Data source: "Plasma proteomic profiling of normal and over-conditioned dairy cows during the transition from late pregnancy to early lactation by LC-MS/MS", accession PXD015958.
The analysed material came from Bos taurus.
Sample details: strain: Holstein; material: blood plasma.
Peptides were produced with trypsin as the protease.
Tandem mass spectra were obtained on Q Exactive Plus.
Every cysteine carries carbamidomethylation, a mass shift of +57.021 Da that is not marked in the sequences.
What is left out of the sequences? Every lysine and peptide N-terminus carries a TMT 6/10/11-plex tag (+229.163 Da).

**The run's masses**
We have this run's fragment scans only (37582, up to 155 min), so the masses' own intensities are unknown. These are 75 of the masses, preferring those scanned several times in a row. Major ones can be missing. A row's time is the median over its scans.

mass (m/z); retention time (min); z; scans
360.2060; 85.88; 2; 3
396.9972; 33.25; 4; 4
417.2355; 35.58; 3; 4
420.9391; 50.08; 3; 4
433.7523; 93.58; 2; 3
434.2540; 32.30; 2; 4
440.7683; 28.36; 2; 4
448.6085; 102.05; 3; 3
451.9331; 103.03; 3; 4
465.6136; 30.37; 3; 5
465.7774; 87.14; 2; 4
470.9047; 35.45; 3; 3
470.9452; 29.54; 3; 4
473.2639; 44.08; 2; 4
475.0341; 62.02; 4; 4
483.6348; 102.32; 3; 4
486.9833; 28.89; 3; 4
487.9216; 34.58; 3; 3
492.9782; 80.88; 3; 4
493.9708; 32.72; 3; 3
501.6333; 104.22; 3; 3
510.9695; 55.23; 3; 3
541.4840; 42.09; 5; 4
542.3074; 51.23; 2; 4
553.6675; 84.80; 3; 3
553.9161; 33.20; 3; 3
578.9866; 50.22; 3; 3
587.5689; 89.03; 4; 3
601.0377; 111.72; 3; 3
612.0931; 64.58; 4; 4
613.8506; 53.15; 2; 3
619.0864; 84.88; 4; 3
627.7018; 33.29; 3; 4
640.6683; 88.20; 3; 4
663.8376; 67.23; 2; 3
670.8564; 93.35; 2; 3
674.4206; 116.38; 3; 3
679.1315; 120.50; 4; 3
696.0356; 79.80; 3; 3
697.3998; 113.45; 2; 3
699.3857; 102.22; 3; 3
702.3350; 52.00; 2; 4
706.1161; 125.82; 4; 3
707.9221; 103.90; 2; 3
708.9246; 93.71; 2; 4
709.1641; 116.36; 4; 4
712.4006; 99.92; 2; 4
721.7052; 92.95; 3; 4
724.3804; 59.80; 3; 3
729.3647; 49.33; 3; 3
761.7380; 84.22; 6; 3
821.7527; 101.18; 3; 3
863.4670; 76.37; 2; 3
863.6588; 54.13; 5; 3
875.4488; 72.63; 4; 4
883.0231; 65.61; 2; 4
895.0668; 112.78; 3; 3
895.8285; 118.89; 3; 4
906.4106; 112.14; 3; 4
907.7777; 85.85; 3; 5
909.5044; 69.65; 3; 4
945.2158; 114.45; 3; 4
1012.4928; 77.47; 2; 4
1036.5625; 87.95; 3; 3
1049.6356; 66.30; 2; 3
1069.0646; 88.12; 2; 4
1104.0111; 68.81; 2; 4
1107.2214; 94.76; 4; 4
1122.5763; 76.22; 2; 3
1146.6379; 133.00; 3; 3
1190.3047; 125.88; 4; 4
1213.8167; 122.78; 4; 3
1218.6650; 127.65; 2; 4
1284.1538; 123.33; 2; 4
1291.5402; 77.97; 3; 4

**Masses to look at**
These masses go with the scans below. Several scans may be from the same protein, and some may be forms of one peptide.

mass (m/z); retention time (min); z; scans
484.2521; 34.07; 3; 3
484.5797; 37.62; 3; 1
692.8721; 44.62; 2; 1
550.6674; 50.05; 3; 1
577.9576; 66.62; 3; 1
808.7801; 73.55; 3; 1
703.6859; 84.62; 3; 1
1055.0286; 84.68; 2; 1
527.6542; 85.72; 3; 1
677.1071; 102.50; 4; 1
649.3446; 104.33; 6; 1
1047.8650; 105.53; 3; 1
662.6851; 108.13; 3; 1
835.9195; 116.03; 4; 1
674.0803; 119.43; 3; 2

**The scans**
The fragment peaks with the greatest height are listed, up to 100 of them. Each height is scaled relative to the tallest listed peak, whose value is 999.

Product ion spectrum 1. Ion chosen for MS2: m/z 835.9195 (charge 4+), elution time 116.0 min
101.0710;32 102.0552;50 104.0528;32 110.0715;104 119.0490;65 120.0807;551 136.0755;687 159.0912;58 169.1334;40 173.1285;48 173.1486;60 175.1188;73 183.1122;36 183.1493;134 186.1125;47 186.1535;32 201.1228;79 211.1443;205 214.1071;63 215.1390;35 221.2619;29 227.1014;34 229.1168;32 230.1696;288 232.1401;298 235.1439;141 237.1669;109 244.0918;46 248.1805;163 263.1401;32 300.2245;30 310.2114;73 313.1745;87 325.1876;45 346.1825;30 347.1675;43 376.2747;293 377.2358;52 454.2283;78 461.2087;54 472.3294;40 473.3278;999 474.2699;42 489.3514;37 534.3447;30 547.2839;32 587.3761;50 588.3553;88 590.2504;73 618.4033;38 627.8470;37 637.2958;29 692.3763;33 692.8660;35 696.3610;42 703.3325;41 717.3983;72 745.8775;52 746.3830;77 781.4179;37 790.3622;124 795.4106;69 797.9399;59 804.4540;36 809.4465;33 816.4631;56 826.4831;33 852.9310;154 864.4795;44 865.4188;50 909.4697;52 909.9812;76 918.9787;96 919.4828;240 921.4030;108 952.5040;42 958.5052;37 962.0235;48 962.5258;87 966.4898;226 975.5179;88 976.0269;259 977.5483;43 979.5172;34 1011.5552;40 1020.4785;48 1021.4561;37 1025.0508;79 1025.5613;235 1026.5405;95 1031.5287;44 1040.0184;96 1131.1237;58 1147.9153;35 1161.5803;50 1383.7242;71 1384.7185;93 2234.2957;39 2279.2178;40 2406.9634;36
Labelled peaks:
175.12,y1
232.14,y2
347.17,y3
461.21,y4
590.25,y5
703.33,y6
790.36,y7
921.40,y8
1020.48,y9
377.24,b1
587.38,b3
864.48,b5
977.55,b6
745.88,b11 2+
795.41,b12 2+
852.93,b13 2+
909.47,b14 2+
966.49,b15 2+
1040.02,b16 2+
1031.53,b16-NH3 2+
102.06,E immonium
104.05,M immonium
110.07,H immonium
120.08,F immonium
136.08,Y immonium
230.17,tag ion
746.38,b11 2+ isotope
Candidate: FPLYNLGFGHDVDLNFLEVMSLENN[Deamidated]GR 95%
Protein: Inter-alpha-trypsin inhibitor heavy chain H1 (ITIH1, Q0VCM5)

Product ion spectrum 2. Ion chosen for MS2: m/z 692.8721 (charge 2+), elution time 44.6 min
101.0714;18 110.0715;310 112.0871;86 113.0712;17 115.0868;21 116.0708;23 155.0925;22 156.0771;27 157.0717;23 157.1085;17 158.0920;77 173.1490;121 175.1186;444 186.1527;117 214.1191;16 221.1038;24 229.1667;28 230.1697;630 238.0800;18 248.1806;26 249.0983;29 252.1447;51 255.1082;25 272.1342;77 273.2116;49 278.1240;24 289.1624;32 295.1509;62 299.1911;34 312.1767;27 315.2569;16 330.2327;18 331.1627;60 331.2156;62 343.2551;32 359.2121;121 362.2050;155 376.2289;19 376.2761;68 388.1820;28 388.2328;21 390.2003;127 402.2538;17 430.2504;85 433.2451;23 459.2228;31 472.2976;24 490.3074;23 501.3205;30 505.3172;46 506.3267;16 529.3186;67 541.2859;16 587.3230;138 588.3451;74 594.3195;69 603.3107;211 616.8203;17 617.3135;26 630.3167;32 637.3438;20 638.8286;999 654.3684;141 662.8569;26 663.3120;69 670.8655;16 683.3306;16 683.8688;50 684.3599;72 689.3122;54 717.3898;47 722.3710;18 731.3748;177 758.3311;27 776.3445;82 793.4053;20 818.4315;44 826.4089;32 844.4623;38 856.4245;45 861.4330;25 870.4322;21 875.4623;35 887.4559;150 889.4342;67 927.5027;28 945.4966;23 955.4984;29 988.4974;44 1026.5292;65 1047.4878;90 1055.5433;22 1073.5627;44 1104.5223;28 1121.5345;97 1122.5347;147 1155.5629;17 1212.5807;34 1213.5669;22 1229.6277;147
Labelled peaks:
175.12,y1
312.18,y2
541.29,y4
654.37,y5
856.42,y7
955.50,y8
1026.53,y9
359.21,b1
430.25,b2
529.32,b3
731.37,b5
844.46,b6
945.50,b7
1073.56,b8
157.11,y1-H2O
158.09,y1-NH3
295.15,y2-NH3
637.34,y5-NH3
927.50,b7-H2O
1055.54,b8-H2O
331.22,a1
402.25,a2
501.32,a3
683.87,prec-H2O 2+
684.36,prec-NH3 2+
101.07,Q immonium
110.07,H immonium
112.09,R-NH3 immonium
230.17,tag ion
Candidate: EAVSDLTQHR 99%
Protein: Inter-alpha-trypsin inhibitor heavy chain H1 (ITIH1, Q0VCM5)

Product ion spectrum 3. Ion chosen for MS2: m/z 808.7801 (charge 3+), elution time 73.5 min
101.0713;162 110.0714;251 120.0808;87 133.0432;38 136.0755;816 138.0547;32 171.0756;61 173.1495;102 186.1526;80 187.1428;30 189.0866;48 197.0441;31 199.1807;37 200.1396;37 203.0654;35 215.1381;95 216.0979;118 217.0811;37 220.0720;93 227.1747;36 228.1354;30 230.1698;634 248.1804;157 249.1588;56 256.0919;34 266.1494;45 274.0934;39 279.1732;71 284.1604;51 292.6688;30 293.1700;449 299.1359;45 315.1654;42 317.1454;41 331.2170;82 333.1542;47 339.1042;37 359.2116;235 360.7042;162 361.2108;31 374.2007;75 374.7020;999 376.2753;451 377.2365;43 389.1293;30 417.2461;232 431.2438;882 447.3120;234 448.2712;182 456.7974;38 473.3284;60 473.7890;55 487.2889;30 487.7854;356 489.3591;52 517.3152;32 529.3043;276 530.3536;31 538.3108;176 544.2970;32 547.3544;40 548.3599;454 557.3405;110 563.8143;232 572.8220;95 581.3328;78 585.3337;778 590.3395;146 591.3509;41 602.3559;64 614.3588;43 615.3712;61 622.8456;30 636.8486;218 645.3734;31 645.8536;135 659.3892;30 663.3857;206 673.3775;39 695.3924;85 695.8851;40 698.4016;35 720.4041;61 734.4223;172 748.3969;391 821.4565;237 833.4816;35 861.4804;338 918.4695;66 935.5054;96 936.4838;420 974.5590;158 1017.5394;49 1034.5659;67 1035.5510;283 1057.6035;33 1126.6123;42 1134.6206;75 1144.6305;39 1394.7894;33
Labelled peaks:
376.28,y1
447.31,y2
548.36,y3
663.39,y4
734.42,y5
821.46,y6
936.48,y7
1035.55,y8
1134.62,y9
377.24,b1
448.27,b2
585.33,b3
293.17,b3 2+
748.40,b4
374.70,b4 2+
861.48,b5
431.24,b5 2+
974.56,b6
487.79,b6 2+
538.31,b7 2+
645.85,b9 2+
695.39,b10 2+
530.35,y3-H2O
645.37,y4-H2O
918.47,y7-H2O
1017.54,y8-H2O
1057.60,b7-H2O
529.30,b7-H2O 2+
1144.63,b8-H2O
572.82,b8-H2O 2+
636.85,b9-H2O 2+
557.34,a3
720.40,a4
833.48,a5
171.08,int(TS-H2O)
187.14,int(IT-CO)
189.09,int(TS)
199.18,int(II-CO)
200.14,int(QV-CO)
203.07,int(N[Deamidated]S)
215.14,int(IT)
216.10,int(SQ)
217.08,int(DT)
227.17,int(II)
228.14,int(QV)
299.14,int(TSQ-H2O)
315.17,int(SQV)
317.15,int(TSQ)
389.13,int(N[Deamidated]SAD)
101.07,Q immonium
110.07,H immonium
120.08,F immonium
136.08,Y immonium
230.17,tag ion
Candidate: FAHYIITSQVVN[Deamidated]SADTAK 98%
Protein: Inter-alpha-trypsin inhibitor heavy chain H1 (ITIH1, Q0VCM5)

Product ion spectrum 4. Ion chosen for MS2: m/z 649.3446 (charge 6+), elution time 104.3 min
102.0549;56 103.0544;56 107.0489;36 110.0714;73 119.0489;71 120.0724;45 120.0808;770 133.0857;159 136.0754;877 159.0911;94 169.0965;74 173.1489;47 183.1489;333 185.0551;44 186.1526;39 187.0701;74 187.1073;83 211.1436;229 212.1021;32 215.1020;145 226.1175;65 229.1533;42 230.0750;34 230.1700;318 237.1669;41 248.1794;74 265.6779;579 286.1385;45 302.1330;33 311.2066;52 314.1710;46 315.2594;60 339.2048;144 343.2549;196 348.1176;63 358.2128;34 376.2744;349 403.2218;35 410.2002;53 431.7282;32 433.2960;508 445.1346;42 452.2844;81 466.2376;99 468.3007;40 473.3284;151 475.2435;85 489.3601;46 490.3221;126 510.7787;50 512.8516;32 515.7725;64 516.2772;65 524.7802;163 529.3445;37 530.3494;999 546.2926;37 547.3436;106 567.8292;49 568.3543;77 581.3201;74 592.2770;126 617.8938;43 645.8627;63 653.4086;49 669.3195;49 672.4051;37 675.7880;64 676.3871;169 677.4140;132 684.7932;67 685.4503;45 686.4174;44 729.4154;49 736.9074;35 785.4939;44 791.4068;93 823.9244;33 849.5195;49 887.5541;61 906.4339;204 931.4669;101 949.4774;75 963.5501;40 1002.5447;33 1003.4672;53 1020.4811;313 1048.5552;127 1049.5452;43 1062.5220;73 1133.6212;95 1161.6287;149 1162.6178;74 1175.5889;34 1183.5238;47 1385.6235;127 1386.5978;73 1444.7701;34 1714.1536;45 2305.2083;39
Labelled peaks:
376.27,y1
433.30,y2
530.35,y3
265.68,y3 2+
677.41,y4
887.55,y6
686.42,y12 2+
343.25,b1
490.32,b2
547.34,b3
676.39,b4
791.41,b5
906.43,b6
1020.48,b7
1003.47,b7-NH3
315.26,a1
169.10,int(AP)
183.15,int(LP-CO)
187.07,int(GE)
187.11,int(SV)
211.14,int(LP)
215.10,int(DV)
226.12,int(PGA)
230.08,int(DN)
286.14,int(VDA)
302.13,int(SDV)
314.17,int(DVV)
358.21,int(PLF)
102.05,E immonium
120.08,F immonium
136.08,Y immonium
230.17,tag ion
Candidate: IFGEDDNYSDVVDAAPPTRPGAGAGSVLPLFPGK at M+3 90%
Protein: Serpin family D member 1 (SERPIND1, F6R4P6)

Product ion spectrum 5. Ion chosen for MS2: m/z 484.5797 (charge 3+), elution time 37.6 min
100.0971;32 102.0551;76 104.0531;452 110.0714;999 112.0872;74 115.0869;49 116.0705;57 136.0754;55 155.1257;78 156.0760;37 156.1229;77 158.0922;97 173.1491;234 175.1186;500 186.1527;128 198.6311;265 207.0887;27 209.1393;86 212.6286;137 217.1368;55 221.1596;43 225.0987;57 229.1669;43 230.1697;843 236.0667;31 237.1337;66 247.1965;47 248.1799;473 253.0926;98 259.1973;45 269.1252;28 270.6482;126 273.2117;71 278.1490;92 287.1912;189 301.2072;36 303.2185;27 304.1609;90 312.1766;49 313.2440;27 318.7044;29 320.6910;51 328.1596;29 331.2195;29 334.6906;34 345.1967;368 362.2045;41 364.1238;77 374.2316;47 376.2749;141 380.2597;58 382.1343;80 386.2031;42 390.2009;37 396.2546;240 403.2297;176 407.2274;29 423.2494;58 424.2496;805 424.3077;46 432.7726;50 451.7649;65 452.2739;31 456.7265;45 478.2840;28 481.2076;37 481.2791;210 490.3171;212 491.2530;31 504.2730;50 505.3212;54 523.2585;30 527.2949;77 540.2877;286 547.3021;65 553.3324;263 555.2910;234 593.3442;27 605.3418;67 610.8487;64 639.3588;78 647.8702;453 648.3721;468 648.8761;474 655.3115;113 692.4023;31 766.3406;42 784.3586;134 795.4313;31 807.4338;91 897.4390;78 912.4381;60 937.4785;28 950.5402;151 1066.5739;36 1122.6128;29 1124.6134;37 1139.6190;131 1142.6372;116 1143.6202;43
Labelled peaks:
175.12,y1
304.16,y2
403.23,y3
540.29,y4
270.65,y4 2+
655.31,y5
328.16,y5 2+
784.36,y6
897.44,y7
287.19,b1
424.25,b2
212.63,b2 2+
555.29,b3
278.15,b3 2+
334.69,b4 2+
912.44,b6
456.73,b6 2+
158.09,y1-NH3
386.20,y3-NH3
523.26,y4-NH3
766.34,y6-H2O
259.20,a1
396.25,a2
527.29,a3
209.14,int(HV-CO)
225.10,int(N[Deamidated]H-CO)
237.13,int(HV)
253.09,int(N[Deamidated]H)
364.12,int(EN[Deamidated]H-H2O)
382.13,int(EN[Deamidated]H)
102.06,E immonium
104.05,M immonium
110.07,H immonium
112.09,R-NH3 immonium
230.17,tag ion
Candidate: GHMLEN[Deamidated]HVER 99%
Protein: Inter-alpha-trypsin inhibitor heavy chain H1 (ITIH1, Q0VCM5)

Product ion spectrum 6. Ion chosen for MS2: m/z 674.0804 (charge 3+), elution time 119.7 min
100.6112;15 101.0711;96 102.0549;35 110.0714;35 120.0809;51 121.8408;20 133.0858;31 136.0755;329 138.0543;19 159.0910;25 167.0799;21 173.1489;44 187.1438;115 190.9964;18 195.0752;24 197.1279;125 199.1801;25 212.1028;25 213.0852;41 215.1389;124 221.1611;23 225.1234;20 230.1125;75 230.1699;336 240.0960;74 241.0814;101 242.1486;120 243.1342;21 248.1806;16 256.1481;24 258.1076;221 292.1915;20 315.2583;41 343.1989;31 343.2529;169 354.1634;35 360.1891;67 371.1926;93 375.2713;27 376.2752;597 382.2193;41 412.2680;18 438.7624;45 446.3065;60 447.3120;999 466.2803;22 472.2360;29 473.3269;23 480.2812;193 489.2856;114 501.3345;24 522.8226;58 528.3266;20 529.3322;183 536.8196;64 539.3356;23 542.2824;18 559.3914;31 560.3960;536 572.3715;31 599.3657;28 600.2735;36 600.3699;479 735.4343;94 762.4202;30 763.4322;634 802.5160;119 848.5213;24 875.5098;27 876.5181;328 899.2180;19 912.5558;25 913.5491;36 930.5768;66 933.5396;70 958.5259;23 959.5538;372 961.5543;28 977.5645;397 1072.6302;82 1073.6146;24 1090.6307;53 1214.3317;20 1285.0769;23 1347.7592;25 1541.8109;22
Labelled peaks:
376.28,y1
447.31,y2
560.40,y3
802.52,y5
930.58,y6
343.25,b1
529.33,b2
600.37,b3
763.43,b4
876.52,b5
977.56,b6
1347.76,b9
913.55,y6-NH3
959.55,b6-H2O
1072.63,b7-H2O
315.26,a1
501.33,a2
572.37,a3
735.43,a4
848.52,a5
187.14,int(LT-CO)
197.13,int(LT-H2O)
215.14,int(LT)
225.12,int(EL-H2O)
230.11,int(QE-CO)
240.10,int(QE-H2O)
242.15,int(IQ)
243.13,int(EL)
258.11,int(QE)
343.20,int(TIQ)
371.19,int(IQE)
472.24,int(TIQE)
101.07,Q immonium
102.05,E immonium
136.08,Y immonium
159.09,W immonium
230.17,tag ion
Candidate: LWAYLTIQELLAK 99%
Protein: Inter-alpha-trypsin inhibitor heavy chain H1 (ITIH1, Q0VCM5)

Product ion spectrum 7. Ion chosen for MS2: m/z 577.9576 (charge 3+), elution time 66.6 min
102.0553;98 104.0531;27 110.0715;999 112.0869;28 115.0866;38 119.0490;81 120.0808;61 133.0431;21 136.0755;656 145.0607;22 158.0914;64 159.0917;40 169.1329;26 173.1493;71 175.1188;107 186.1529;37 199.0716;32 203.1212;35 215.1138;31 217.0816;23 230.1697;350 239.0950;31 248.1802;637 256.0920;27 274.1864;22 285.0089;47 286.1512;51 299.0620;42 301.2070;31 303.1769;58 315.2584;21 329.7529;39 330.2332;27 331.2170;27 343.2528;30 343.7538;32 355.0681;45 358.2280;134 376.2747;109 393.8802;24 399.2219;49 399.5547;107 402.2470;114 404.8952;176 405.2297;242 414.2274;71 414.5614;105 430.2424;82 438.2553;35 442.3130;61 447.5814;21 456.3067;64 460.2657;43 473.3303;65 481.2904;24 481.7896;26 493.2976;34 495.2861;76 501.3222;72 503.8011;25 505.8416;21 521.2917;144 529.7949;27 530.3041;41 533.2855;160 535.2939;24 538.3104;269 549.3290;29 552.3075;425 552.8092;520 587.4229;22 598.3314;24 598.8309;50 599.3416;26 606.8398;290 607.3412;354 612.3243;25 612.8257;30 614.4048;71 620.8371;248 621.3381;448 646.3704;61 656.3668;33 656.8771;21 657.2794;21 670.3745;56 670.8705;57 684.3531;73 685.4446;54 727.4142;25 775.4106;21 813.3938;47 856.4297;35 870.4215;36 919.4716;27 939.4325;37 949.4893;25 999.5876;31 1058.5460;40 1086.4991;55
Labelled peaks:
175.12,y1
303.18,y3
402.25,y4
533.29,y5
646.37,y6
775.41,y7
919.47,y9
358.23,b1
521.29,b2
684.35,b3
813.39,b4
870.42,b5
1086.50,b7
158.09,y1-NH3
215.11,y2-NH3
286.15,y3-NH3
939.43,b6-H2O
330.23,a1
493.30,a2
656.37,a3
102.06,E immonium
104.05,M immonium
112.09,R-NH3 immonium
136.08,Y immonium
230.17,tag ion
Candidate: QYYEGSEIMVAGR 99%
Protein: Inter-alpha-trypsin inhibitor heavy chain H1 (ITIH1, Q0VCM5)

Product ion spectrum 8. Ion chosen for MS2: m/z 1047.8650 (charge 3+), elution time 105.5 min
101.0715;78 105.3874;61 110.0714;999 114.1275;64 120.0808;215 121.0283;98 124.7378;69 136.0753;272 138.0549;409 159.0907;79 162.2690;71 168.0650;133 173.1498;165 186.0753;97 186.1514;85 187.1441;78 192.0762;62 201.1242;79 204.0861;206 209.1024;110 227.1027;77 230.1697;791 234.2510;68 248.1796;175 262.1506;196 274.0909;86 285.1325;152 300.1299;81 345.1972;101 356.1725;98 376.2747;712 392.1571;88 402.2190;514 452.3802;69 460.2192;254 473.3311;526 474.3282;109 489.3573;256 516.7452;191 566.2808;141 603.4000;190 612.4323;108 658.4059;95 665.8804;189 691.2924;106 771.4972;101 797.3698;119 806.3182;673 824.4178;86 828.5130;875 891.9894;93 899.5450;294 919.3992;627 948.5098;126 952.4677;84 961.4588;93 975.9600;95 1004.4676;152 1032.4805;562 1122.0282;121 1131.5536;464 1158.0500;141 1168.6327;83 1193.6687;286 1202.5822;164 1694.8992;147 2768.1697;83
Labelled peaks:
376.27,y1
489.36,y2
603.40,y3
828.51,y5
899.55,y6
1193.67,y8
665.88,y9 2+
1168.63,y18 2+
345.20,b1
460.22,b2
691.29,b4
806.32,b5
919.40,b6
1032.48,b7
1131.55,b8
1202.58,b9
1122.03,b17 2+
1694.90,y12-NH3
209.10,int(AH)
285.13,int(HF)
300.13,int(ANN)
356.17,int(FAH)
392.16,int(NNY)
101.07,Q immonium
110.07,H immonium
120.08,F immonium
136.08,Y immonium
230.17,tag ion
Candidate: DDACDLLVANNYFAHFFAPQNLK 99%
Protein: Inter-alpha-trypsin inhibitor heavy chain H1 (ITIH1, Q0VCM5)

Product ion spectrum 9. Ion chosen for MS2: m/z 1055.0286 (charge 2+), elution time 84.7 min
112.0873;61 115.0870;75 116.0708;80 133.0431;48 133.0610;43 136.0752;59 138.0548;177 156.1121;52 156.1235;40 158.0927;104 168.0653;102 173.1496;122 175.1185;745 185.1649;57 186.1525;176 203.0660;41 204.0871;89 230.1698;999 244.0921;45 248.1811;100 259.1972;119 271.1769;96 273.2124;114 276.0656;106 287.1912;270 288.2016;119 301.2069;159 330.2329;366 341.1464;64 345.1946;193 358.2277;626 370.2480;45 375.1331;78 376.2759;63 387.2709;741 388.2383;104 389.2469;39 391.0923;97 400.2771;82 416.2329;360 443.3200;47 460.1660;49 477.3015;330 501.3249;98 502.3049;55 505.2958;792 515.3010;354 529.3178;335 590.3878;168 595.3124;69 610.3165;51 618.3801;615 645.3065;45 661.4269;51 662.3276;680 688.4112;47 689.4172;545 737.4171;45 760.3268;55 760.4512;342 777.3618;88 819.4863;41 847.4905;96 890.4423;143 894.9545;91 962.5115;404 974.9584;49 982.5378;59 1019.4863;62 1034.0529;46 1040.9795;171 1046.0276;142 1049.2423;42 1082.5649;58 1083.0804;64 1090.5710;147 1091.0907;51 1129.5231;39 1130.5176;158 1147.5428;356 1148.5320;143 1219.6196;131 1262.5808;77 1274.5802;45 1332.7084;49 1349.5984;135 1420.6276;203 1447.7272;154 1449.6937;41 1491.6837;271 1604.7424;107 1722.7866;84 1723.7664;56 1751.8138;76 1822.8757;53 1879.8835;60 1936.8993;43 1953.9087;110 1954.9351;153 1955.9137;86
Labelled peaks:
175.12,y1
288.20,y2
387.27,y3
502.30,y4
662.33,y5
777.36,y6
890.44,y7
1019.49,y8
1147.54,y9
1262.58,y10
1349.60,y11
1420.63,y12
1491.68,y13
1604.74,y14
1751.81,y15
1822.88,y16
287.19,b1
358.23,b2
505.30,b3
618.38,b4
689.42,b5
760.45,b6
847.49,b7
962.51,b8
1090.57,b9
1219.62,b10
1332.71,b11
1447.73,b12
1722.79,b14
158.09,y1-NH3
271.18,y2-NH3
370.25,y3-NH3
645.31,y5-NH3
760.33,y6-NH3
1129.52,y9-H2O
1130.52,y9-NH3
259.20,a1
330.23,a2
477.30,a3
590.39,a4
661.43,a5
819.49,a7
1046.03,prec-H2O 2+
203.07,int(SD)
244.09,int(DQ)
276.07,int(DC)
375.13,int(CDV)
391.09,int(DCD)
460.17,int(SDQE)
112.09,R-NH3 immonium
133.04,C(cam) immonium
230.17,tag ion
Candidate: GAFLAASDQELDCDVLR 99%
Protein: Serpin family D member 1 (SERPIND1, F6R4P6)

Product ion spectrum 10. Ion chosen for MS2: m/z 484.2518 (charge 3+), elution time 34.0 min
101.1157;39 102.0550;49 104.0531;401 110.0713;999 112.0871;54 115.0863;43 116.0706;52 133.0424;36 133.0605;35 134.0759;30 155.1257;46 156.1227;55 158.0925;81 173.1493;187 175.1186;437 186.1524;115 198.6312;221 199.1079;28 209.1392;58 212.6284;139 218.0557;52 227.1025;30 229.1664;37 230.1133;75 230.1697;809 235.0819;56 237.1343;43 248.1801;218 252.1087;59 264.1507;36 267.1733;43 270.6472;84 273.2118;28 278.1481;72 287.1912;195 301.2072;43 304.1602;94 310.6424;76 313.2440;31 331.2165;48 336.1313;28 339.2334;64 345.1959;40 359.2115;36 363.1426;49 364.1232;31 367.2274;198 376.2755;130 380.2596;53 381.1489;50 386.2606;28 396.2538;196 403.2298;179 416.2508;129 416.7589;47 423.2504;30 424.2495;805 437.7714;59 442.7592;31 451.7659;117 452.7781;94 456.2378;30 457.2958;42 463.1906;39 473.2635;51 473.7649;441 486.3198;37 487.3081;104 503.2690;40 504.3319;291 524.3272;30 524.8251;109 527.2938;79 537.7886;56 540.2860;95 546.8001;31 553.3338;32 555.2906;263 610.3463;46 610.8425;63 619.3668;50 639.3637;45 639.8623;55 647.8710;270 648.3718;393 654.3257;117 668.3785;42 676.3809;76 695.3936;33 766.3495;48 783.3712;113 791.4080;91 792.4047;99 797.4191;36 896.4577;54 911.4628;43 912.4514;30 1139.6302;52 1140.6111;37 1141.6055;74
Compared with scan 5, the neutral mass is about 0.98 Da lighter. Shared peaks include that scan's b2 2+, b3, b3 2+, y1, y2, y3, y4 and y4 2+. Shifted by that mass, divided by the ion's charge: that scan's b6 to 911.46, b6 2+ to 456.24, y5 to 654.33, y6 to 783.37, y7 to 896.46.
Labelled peaks:
175.12,y1
304.16,y2
403.23,y3
540.29,y4
270.65,y4 2+
654.33,y5
783.37,y6
896.46,y7
287.19,b1
424.25,b2
212.63,b2 2+
555.29,b3
278.15,b3 2+
668.38,b4
797.42,b5
911.46,b6
456.24,b6 2+
158.09,y1-NH3
766.35,y6-NH3
396.25,a2
527.29,a3
209.14,int(HV-CO)
237.13,int(HV)
252.11,int(NH)
363.14,int(ENH-H2O)
381.15,int(ENH)
102.06,E immonium
104.05,M immonium
110.07,H immonium
112.09,R-NH3 immonium
230.17,tag ion
Candidate: GHMLENHVER 99%
Protein: Inter-alpha-trypsin inhibitor heavy chain H1 (ITIH1, Q0VCM5)

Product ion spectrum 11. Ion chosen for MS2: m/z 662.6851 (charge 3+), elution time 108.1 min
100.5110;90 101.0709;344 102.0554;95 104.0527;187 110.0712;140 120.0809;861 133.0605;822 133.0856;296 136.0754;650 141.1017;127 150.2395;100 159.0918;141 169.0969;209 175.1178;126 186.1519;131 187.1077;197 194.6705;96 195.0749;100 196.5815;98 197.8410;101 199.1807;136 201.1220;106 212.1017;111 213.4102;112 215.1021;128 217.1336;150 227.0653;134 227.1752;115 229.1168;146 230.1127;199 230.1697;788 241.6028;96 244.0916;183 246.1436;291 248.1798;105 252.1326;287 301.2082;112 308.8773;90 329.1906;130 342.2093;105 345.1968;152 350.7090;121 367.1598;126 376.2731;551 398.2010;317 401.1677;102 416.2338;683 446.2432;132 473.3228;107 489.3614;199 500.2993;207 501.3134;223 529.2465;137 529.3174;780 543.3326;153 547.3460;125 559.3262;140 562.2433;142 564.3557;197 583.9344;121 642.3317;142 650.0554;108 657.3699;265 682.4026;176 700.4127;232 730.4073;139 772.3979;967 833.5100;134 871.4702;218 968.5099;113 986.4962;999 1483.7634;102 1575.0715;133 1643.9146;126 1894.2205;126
Labelled peaks:
133.06,y1
246.14,y2
345.20,b1
416.23,b2
529.32,b3
657.37,b4
772.40,b5
871.47,b6
986.50,b7
229.12,y2-NH3
398.20,int(PATQ)
529.25,int(PATQM)
101.07,Q immonium
104.05,M immonium
230.17,tag ion
Candidate: DALQDVDPATQMLLLN 99%
Protein: Serpin family D member 1 (SERPIND1, F6R4P6)

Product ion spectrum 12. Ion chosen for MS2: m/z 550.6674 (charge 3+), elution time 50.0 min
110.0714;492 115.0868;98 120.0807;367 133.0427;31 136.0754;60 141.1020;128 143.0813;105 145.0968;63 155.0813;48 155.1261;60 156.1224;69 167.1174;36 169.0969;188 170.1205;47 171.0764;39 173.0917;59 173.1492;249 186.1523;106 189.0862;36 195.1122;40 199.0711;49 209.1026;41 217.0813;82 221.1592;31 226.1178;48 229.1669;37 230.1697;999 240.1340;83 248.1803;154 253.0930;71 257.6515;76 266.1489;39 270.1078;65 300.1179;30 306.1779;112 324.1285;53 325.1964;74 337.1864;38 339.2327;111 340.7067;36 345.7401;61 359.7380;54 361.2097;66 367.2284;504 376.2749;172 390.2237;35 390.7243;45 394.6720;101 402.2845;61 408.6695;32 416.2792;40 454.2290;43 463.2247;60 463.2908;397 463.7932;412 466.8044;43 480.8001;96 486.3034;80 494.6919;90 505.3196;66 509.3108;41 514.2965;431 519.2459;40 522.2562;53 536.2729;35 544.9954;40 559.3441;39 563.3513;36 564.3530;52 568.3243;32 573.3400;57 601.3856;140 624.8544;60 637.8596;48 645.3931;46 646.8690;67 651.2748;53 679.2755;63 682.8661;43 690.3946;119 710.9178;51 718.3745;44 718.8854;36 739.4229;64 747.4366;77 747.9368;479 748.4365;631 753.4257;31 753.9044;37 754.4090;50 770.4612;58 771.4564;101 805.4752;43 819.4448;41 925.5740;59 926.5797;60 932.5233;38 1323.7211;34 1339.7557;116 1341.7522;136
Labelled peaks:
376.27,y1
505.32,y2
690.39,y4
819.44,y5
932.52,y6
645.39,y7 2+
361.21,b1
359.74,b2 2+
416.28,b3 2+
480.80,b4 2+
509.31,b5 2+
573.34,b6 2+
637.86,b7 2+
337.19,y4-NH3 2+
545.00,prec-NH3 3+
230.17,tag ion
Candidate: MKLEGQEK 90%
Protein: Inter-alpha-trypsin inhibitor heavy chain H1 (ITIH1, Q0VCM5)

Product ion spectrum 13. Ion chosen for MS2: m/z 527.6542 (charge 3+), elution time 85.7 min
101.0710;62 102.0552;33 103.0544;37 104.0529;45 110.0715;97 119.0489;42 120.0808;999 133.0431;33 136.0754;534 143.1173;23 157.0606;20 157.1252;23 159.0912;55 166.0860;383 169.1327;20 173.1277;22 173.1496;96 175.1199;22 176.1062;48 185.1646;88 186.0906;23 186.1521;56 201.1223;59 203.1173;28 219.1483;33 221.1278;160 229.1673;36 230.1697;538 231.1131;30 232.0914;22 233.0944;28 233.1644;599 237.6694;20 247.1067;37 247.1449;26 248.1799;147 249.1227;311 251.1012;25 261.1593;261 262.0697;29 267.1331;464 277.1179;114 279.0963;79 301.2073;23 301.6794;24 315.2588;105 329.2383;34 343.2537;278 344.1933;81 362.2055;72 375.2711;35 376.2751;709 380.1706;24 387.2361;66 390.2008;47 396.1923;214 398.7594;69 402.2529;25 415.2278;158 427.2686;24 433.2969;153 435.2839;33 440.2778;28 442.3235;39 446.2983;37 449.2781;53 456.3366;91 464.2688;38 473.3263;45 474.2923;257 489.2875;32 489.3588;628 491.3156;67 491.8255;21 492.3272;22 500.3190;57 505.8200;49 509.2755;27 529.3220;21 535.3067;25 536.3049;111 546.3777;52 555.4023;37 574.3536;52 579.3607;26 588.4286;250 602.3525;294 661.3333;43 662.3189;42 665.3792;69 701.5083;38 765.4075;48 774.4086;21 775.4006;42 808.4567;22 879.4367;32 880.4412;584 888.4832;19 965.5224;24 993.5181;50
Labelled peaks:
376.28,y1
489.36,y2
588.43,y3
701.51,y4
343.25,b1
474.29,b2
602.35,b3
765.41,b4
880.44,b5
993.52,b6
315.26,a1
446.30,a2
574.35,a3
101.07,Q immonium
104.05,M immonium
136.08,Y immonium
230.17,tag ion
Candidate: LMQYDIVIK 99%
Protein: Inter-alpha-trypsin inhibitor heavy chain H1 (ITIH1, Q0VCM5)

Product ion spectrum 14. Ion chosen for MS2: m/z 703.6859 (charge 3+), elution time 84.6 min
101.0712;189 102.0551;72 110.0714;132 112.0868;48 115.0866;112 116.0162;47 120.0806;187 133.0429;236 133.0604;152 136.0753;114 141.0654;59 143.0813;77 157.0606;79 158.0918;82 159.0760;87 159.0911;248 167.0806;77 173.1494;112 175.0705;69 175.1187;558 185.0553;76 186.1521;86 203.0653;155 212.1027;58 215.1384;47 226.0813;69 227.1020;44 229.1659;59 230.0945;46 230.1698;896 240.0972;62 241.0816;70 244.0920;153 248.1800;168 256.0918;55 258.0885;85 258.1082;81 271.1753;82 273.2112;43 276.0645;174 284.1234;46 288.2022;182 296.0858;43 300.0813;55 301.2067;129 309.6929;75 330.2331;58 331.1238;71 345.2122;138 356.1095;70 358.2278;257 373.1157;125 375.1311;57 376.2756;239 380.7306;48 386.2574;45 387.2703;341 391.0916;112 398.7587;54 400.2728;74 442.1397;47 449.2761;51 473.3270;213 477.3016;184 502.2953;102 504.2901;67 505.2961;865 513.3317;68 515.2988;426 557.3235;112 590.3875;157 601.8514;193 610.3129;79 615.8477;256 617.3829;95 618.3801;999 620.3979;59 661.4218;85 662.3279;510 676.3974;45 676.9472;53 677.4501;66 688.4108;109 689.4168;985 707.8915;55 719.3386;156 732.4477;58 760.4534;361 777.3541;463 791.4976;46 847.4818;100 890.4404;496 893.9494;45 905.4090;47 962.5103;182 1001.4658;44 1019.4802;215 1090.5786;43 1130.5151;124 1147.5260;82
Same neutral mass as scan 9, in a different charge state and at about the same time. Shared peaks include scan 9's y1, y2, y3, y4, y5, y6, y7 and y8.
Labelled peaks:
175.12,y1
288.20,y2
387.27,y3
502.30,y4
662.33,y5
777.35,y6
890.44,y7
1019.48,y8
358.23,b2
505.30,b3
618.38,b4
689.42,b5
760.45,b6
847.48,b7
962.51,b8
1090.58,b9
158.09,y1-NH3
271.18,y2-NH3
1001.47,y8-H2O
1130.52,y9-NH3
330.23,a2
477.30,a3
590.39,a4
661.42,a5
115.09,int(AA-CO)
141.07,int(AS-H2O)
143.08,int(AA)
159.08,int(AS)
175.07,int(SD-CO)
185.06,int(SD-H2O)
203.07,int(SD)
240.10,int(QE-H2O)
244.09,int(DQ)
258.11,int(QE)
276.06,int(DC)
331.12,int(SDQ)
375.13,int(CDV)
391.09,int(DCD)
101.07,Q immonium
102.06,E immonium
112.09,R-NH3 immonium
120.08,F immonium
133.04,C(cam) immonium
230.17,tag ion
Candidate: GAFLAASDQELDCDVLR 99%
Protein: Serpin family D member 1 (SERPIND1, F6R4P6)

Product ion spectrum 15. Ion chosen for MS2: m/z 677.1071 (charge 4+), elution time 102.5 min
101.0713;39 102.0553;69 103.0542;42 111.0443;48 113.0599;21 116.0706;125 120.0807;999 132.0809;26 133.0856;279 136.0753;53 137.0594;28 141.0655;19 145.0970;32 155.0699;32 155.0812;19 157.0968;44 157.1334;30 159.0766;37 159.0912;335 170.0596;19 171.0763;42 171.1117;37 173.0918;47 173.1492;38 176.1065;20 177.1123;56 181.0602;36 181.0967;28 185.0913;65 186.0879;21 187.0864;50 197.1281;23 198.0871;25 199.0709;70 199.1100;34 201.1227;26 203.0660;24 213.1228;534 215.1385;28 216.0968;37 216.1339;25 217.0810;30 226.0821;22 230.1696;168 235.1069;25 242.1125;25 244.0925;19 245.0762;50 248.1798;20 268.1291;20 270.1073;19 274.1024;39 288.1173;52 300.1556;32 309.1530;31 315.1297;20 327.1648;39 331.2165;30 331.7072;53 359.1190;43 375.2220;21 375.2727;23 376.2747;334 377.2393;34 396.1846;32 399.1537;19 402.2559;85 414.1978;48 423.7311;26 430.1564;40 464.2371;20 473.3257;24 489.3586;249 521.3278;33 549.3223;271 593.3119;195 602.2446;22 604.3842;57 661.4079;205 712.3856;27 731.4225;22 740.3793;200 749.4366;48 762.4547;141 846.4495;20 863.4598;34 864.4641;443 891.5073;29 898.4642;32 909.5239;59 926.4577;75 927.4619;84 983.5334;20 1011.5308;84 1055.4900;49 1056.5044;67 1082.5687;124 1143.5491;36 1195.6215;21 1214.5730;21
Labelled peaks:
376.27,y1
489.36,y2
604.38,y3
661.41,y4
762.45,y5
909.52,y6
331.22,b1
402.26,b2
549.32,b3
749.44,b5
864.46,b6
1011.53,b7
1082.57,b8
891.51,y6-H2O
731.42,b5-H2O
846.45,b6-H2O
521.33,a3
983.53,a7
141.07,int(TG-H2O)
145.10,int(TA-CO)
155.08,int(TA-H2O)
159.08,int(TG)
173.09,int(TA)
186.09,int(NA)
197.13,int(IT-H2O)
201.12,int(IS)
203.07,int(SD)
215.14,int(IT)
216.10,int(EN-CO)
217.08,int(DE-CO)
226.08,int(EN-H2O)
244.09,int(EN)
245.08,int(DE)
270.11,int(TAD-H2O)
274.10,int(TGD)
288.12,int(TAD)
315.13,int(ENA)
359.12,int(DEN)
430.16,int(ADEN)
102.06,E immonium
120.08,F immonium
230.17,tag ion
Candidate: TAFISDFAITADENAFTGDIK 99%
Protein: Inter-alpha-trypsin inhibitor heavy chain H1 (ITIH1, Q0VCM5)
Likely co-fragmented peptide: FTDFWESATSPTQSPP (3+), giving y1 116.07, y2 213.12, y3 300.16, b3 593.31, b4 740.38, b5 926.46

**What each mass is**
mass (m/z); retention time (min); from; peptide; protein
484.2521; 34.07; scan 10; GHMLENHVER; ITIH1
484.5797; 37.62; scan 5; GHMLEN[Deamidated]HVER; ITIH1
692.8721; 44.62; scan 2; EAVSDLTQHR; ITIH1
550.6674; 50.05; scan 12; MKLEGQEK; ITIH1
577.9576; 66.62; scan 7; QYYEGSEIMVAGR; ITIH1
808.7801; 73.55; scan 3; FAHYIITSQVVN[Deamidated]SADTAK; ITIH1
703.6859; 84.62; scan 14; GAFLAASDQELDCDVLR; SERPIND1
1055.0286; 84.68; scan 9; GAFLAASDQELDCDVLR; SERPIND1
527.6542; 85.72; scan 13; LMQYDIVIK; ITIH1
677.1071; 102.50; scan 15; TAFISDFAITADENAFTGDIK; ITIH1
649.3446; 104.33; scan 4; IFGEDDNYSDVVDAAPPTRPGAGAGSVLPLFPGK at M+3; SERPIND1
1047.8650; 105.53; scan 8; DDACDLLVANNYFAHFFAPQNLK; ITIH1
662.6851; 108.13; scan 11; DALQDVDPATQMLLLN; SERPIND1
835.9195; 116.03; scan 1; FPLYNLGFGHDVDLNFLEVMSLENN[Deamidated]GR; ITIH1
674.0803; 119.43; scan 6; LWAYLTIQELLAK; ITIH1

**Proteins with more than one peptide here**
- Scans 1, 2, 3, 5, 6, 7, 8, 10, 12, 13 and 15: 10 peptides of Inter-alpha-trypsin inhibitor heavy chain H1 (ITIH1, Q0VCM5). These scans cover residues 61-78, 89-109, 167-175, 260-282, 423-449, 485-494, 497-509, 550-572 and 574-581 of its 906 residues.
- Scans 4, 9, 11 and 14: 3 peptides of Serpin family D member 1 (SERPIND1, F6R4P6). These scans cover residues 154-187, 343-358 and 397-413 of its 566 residues.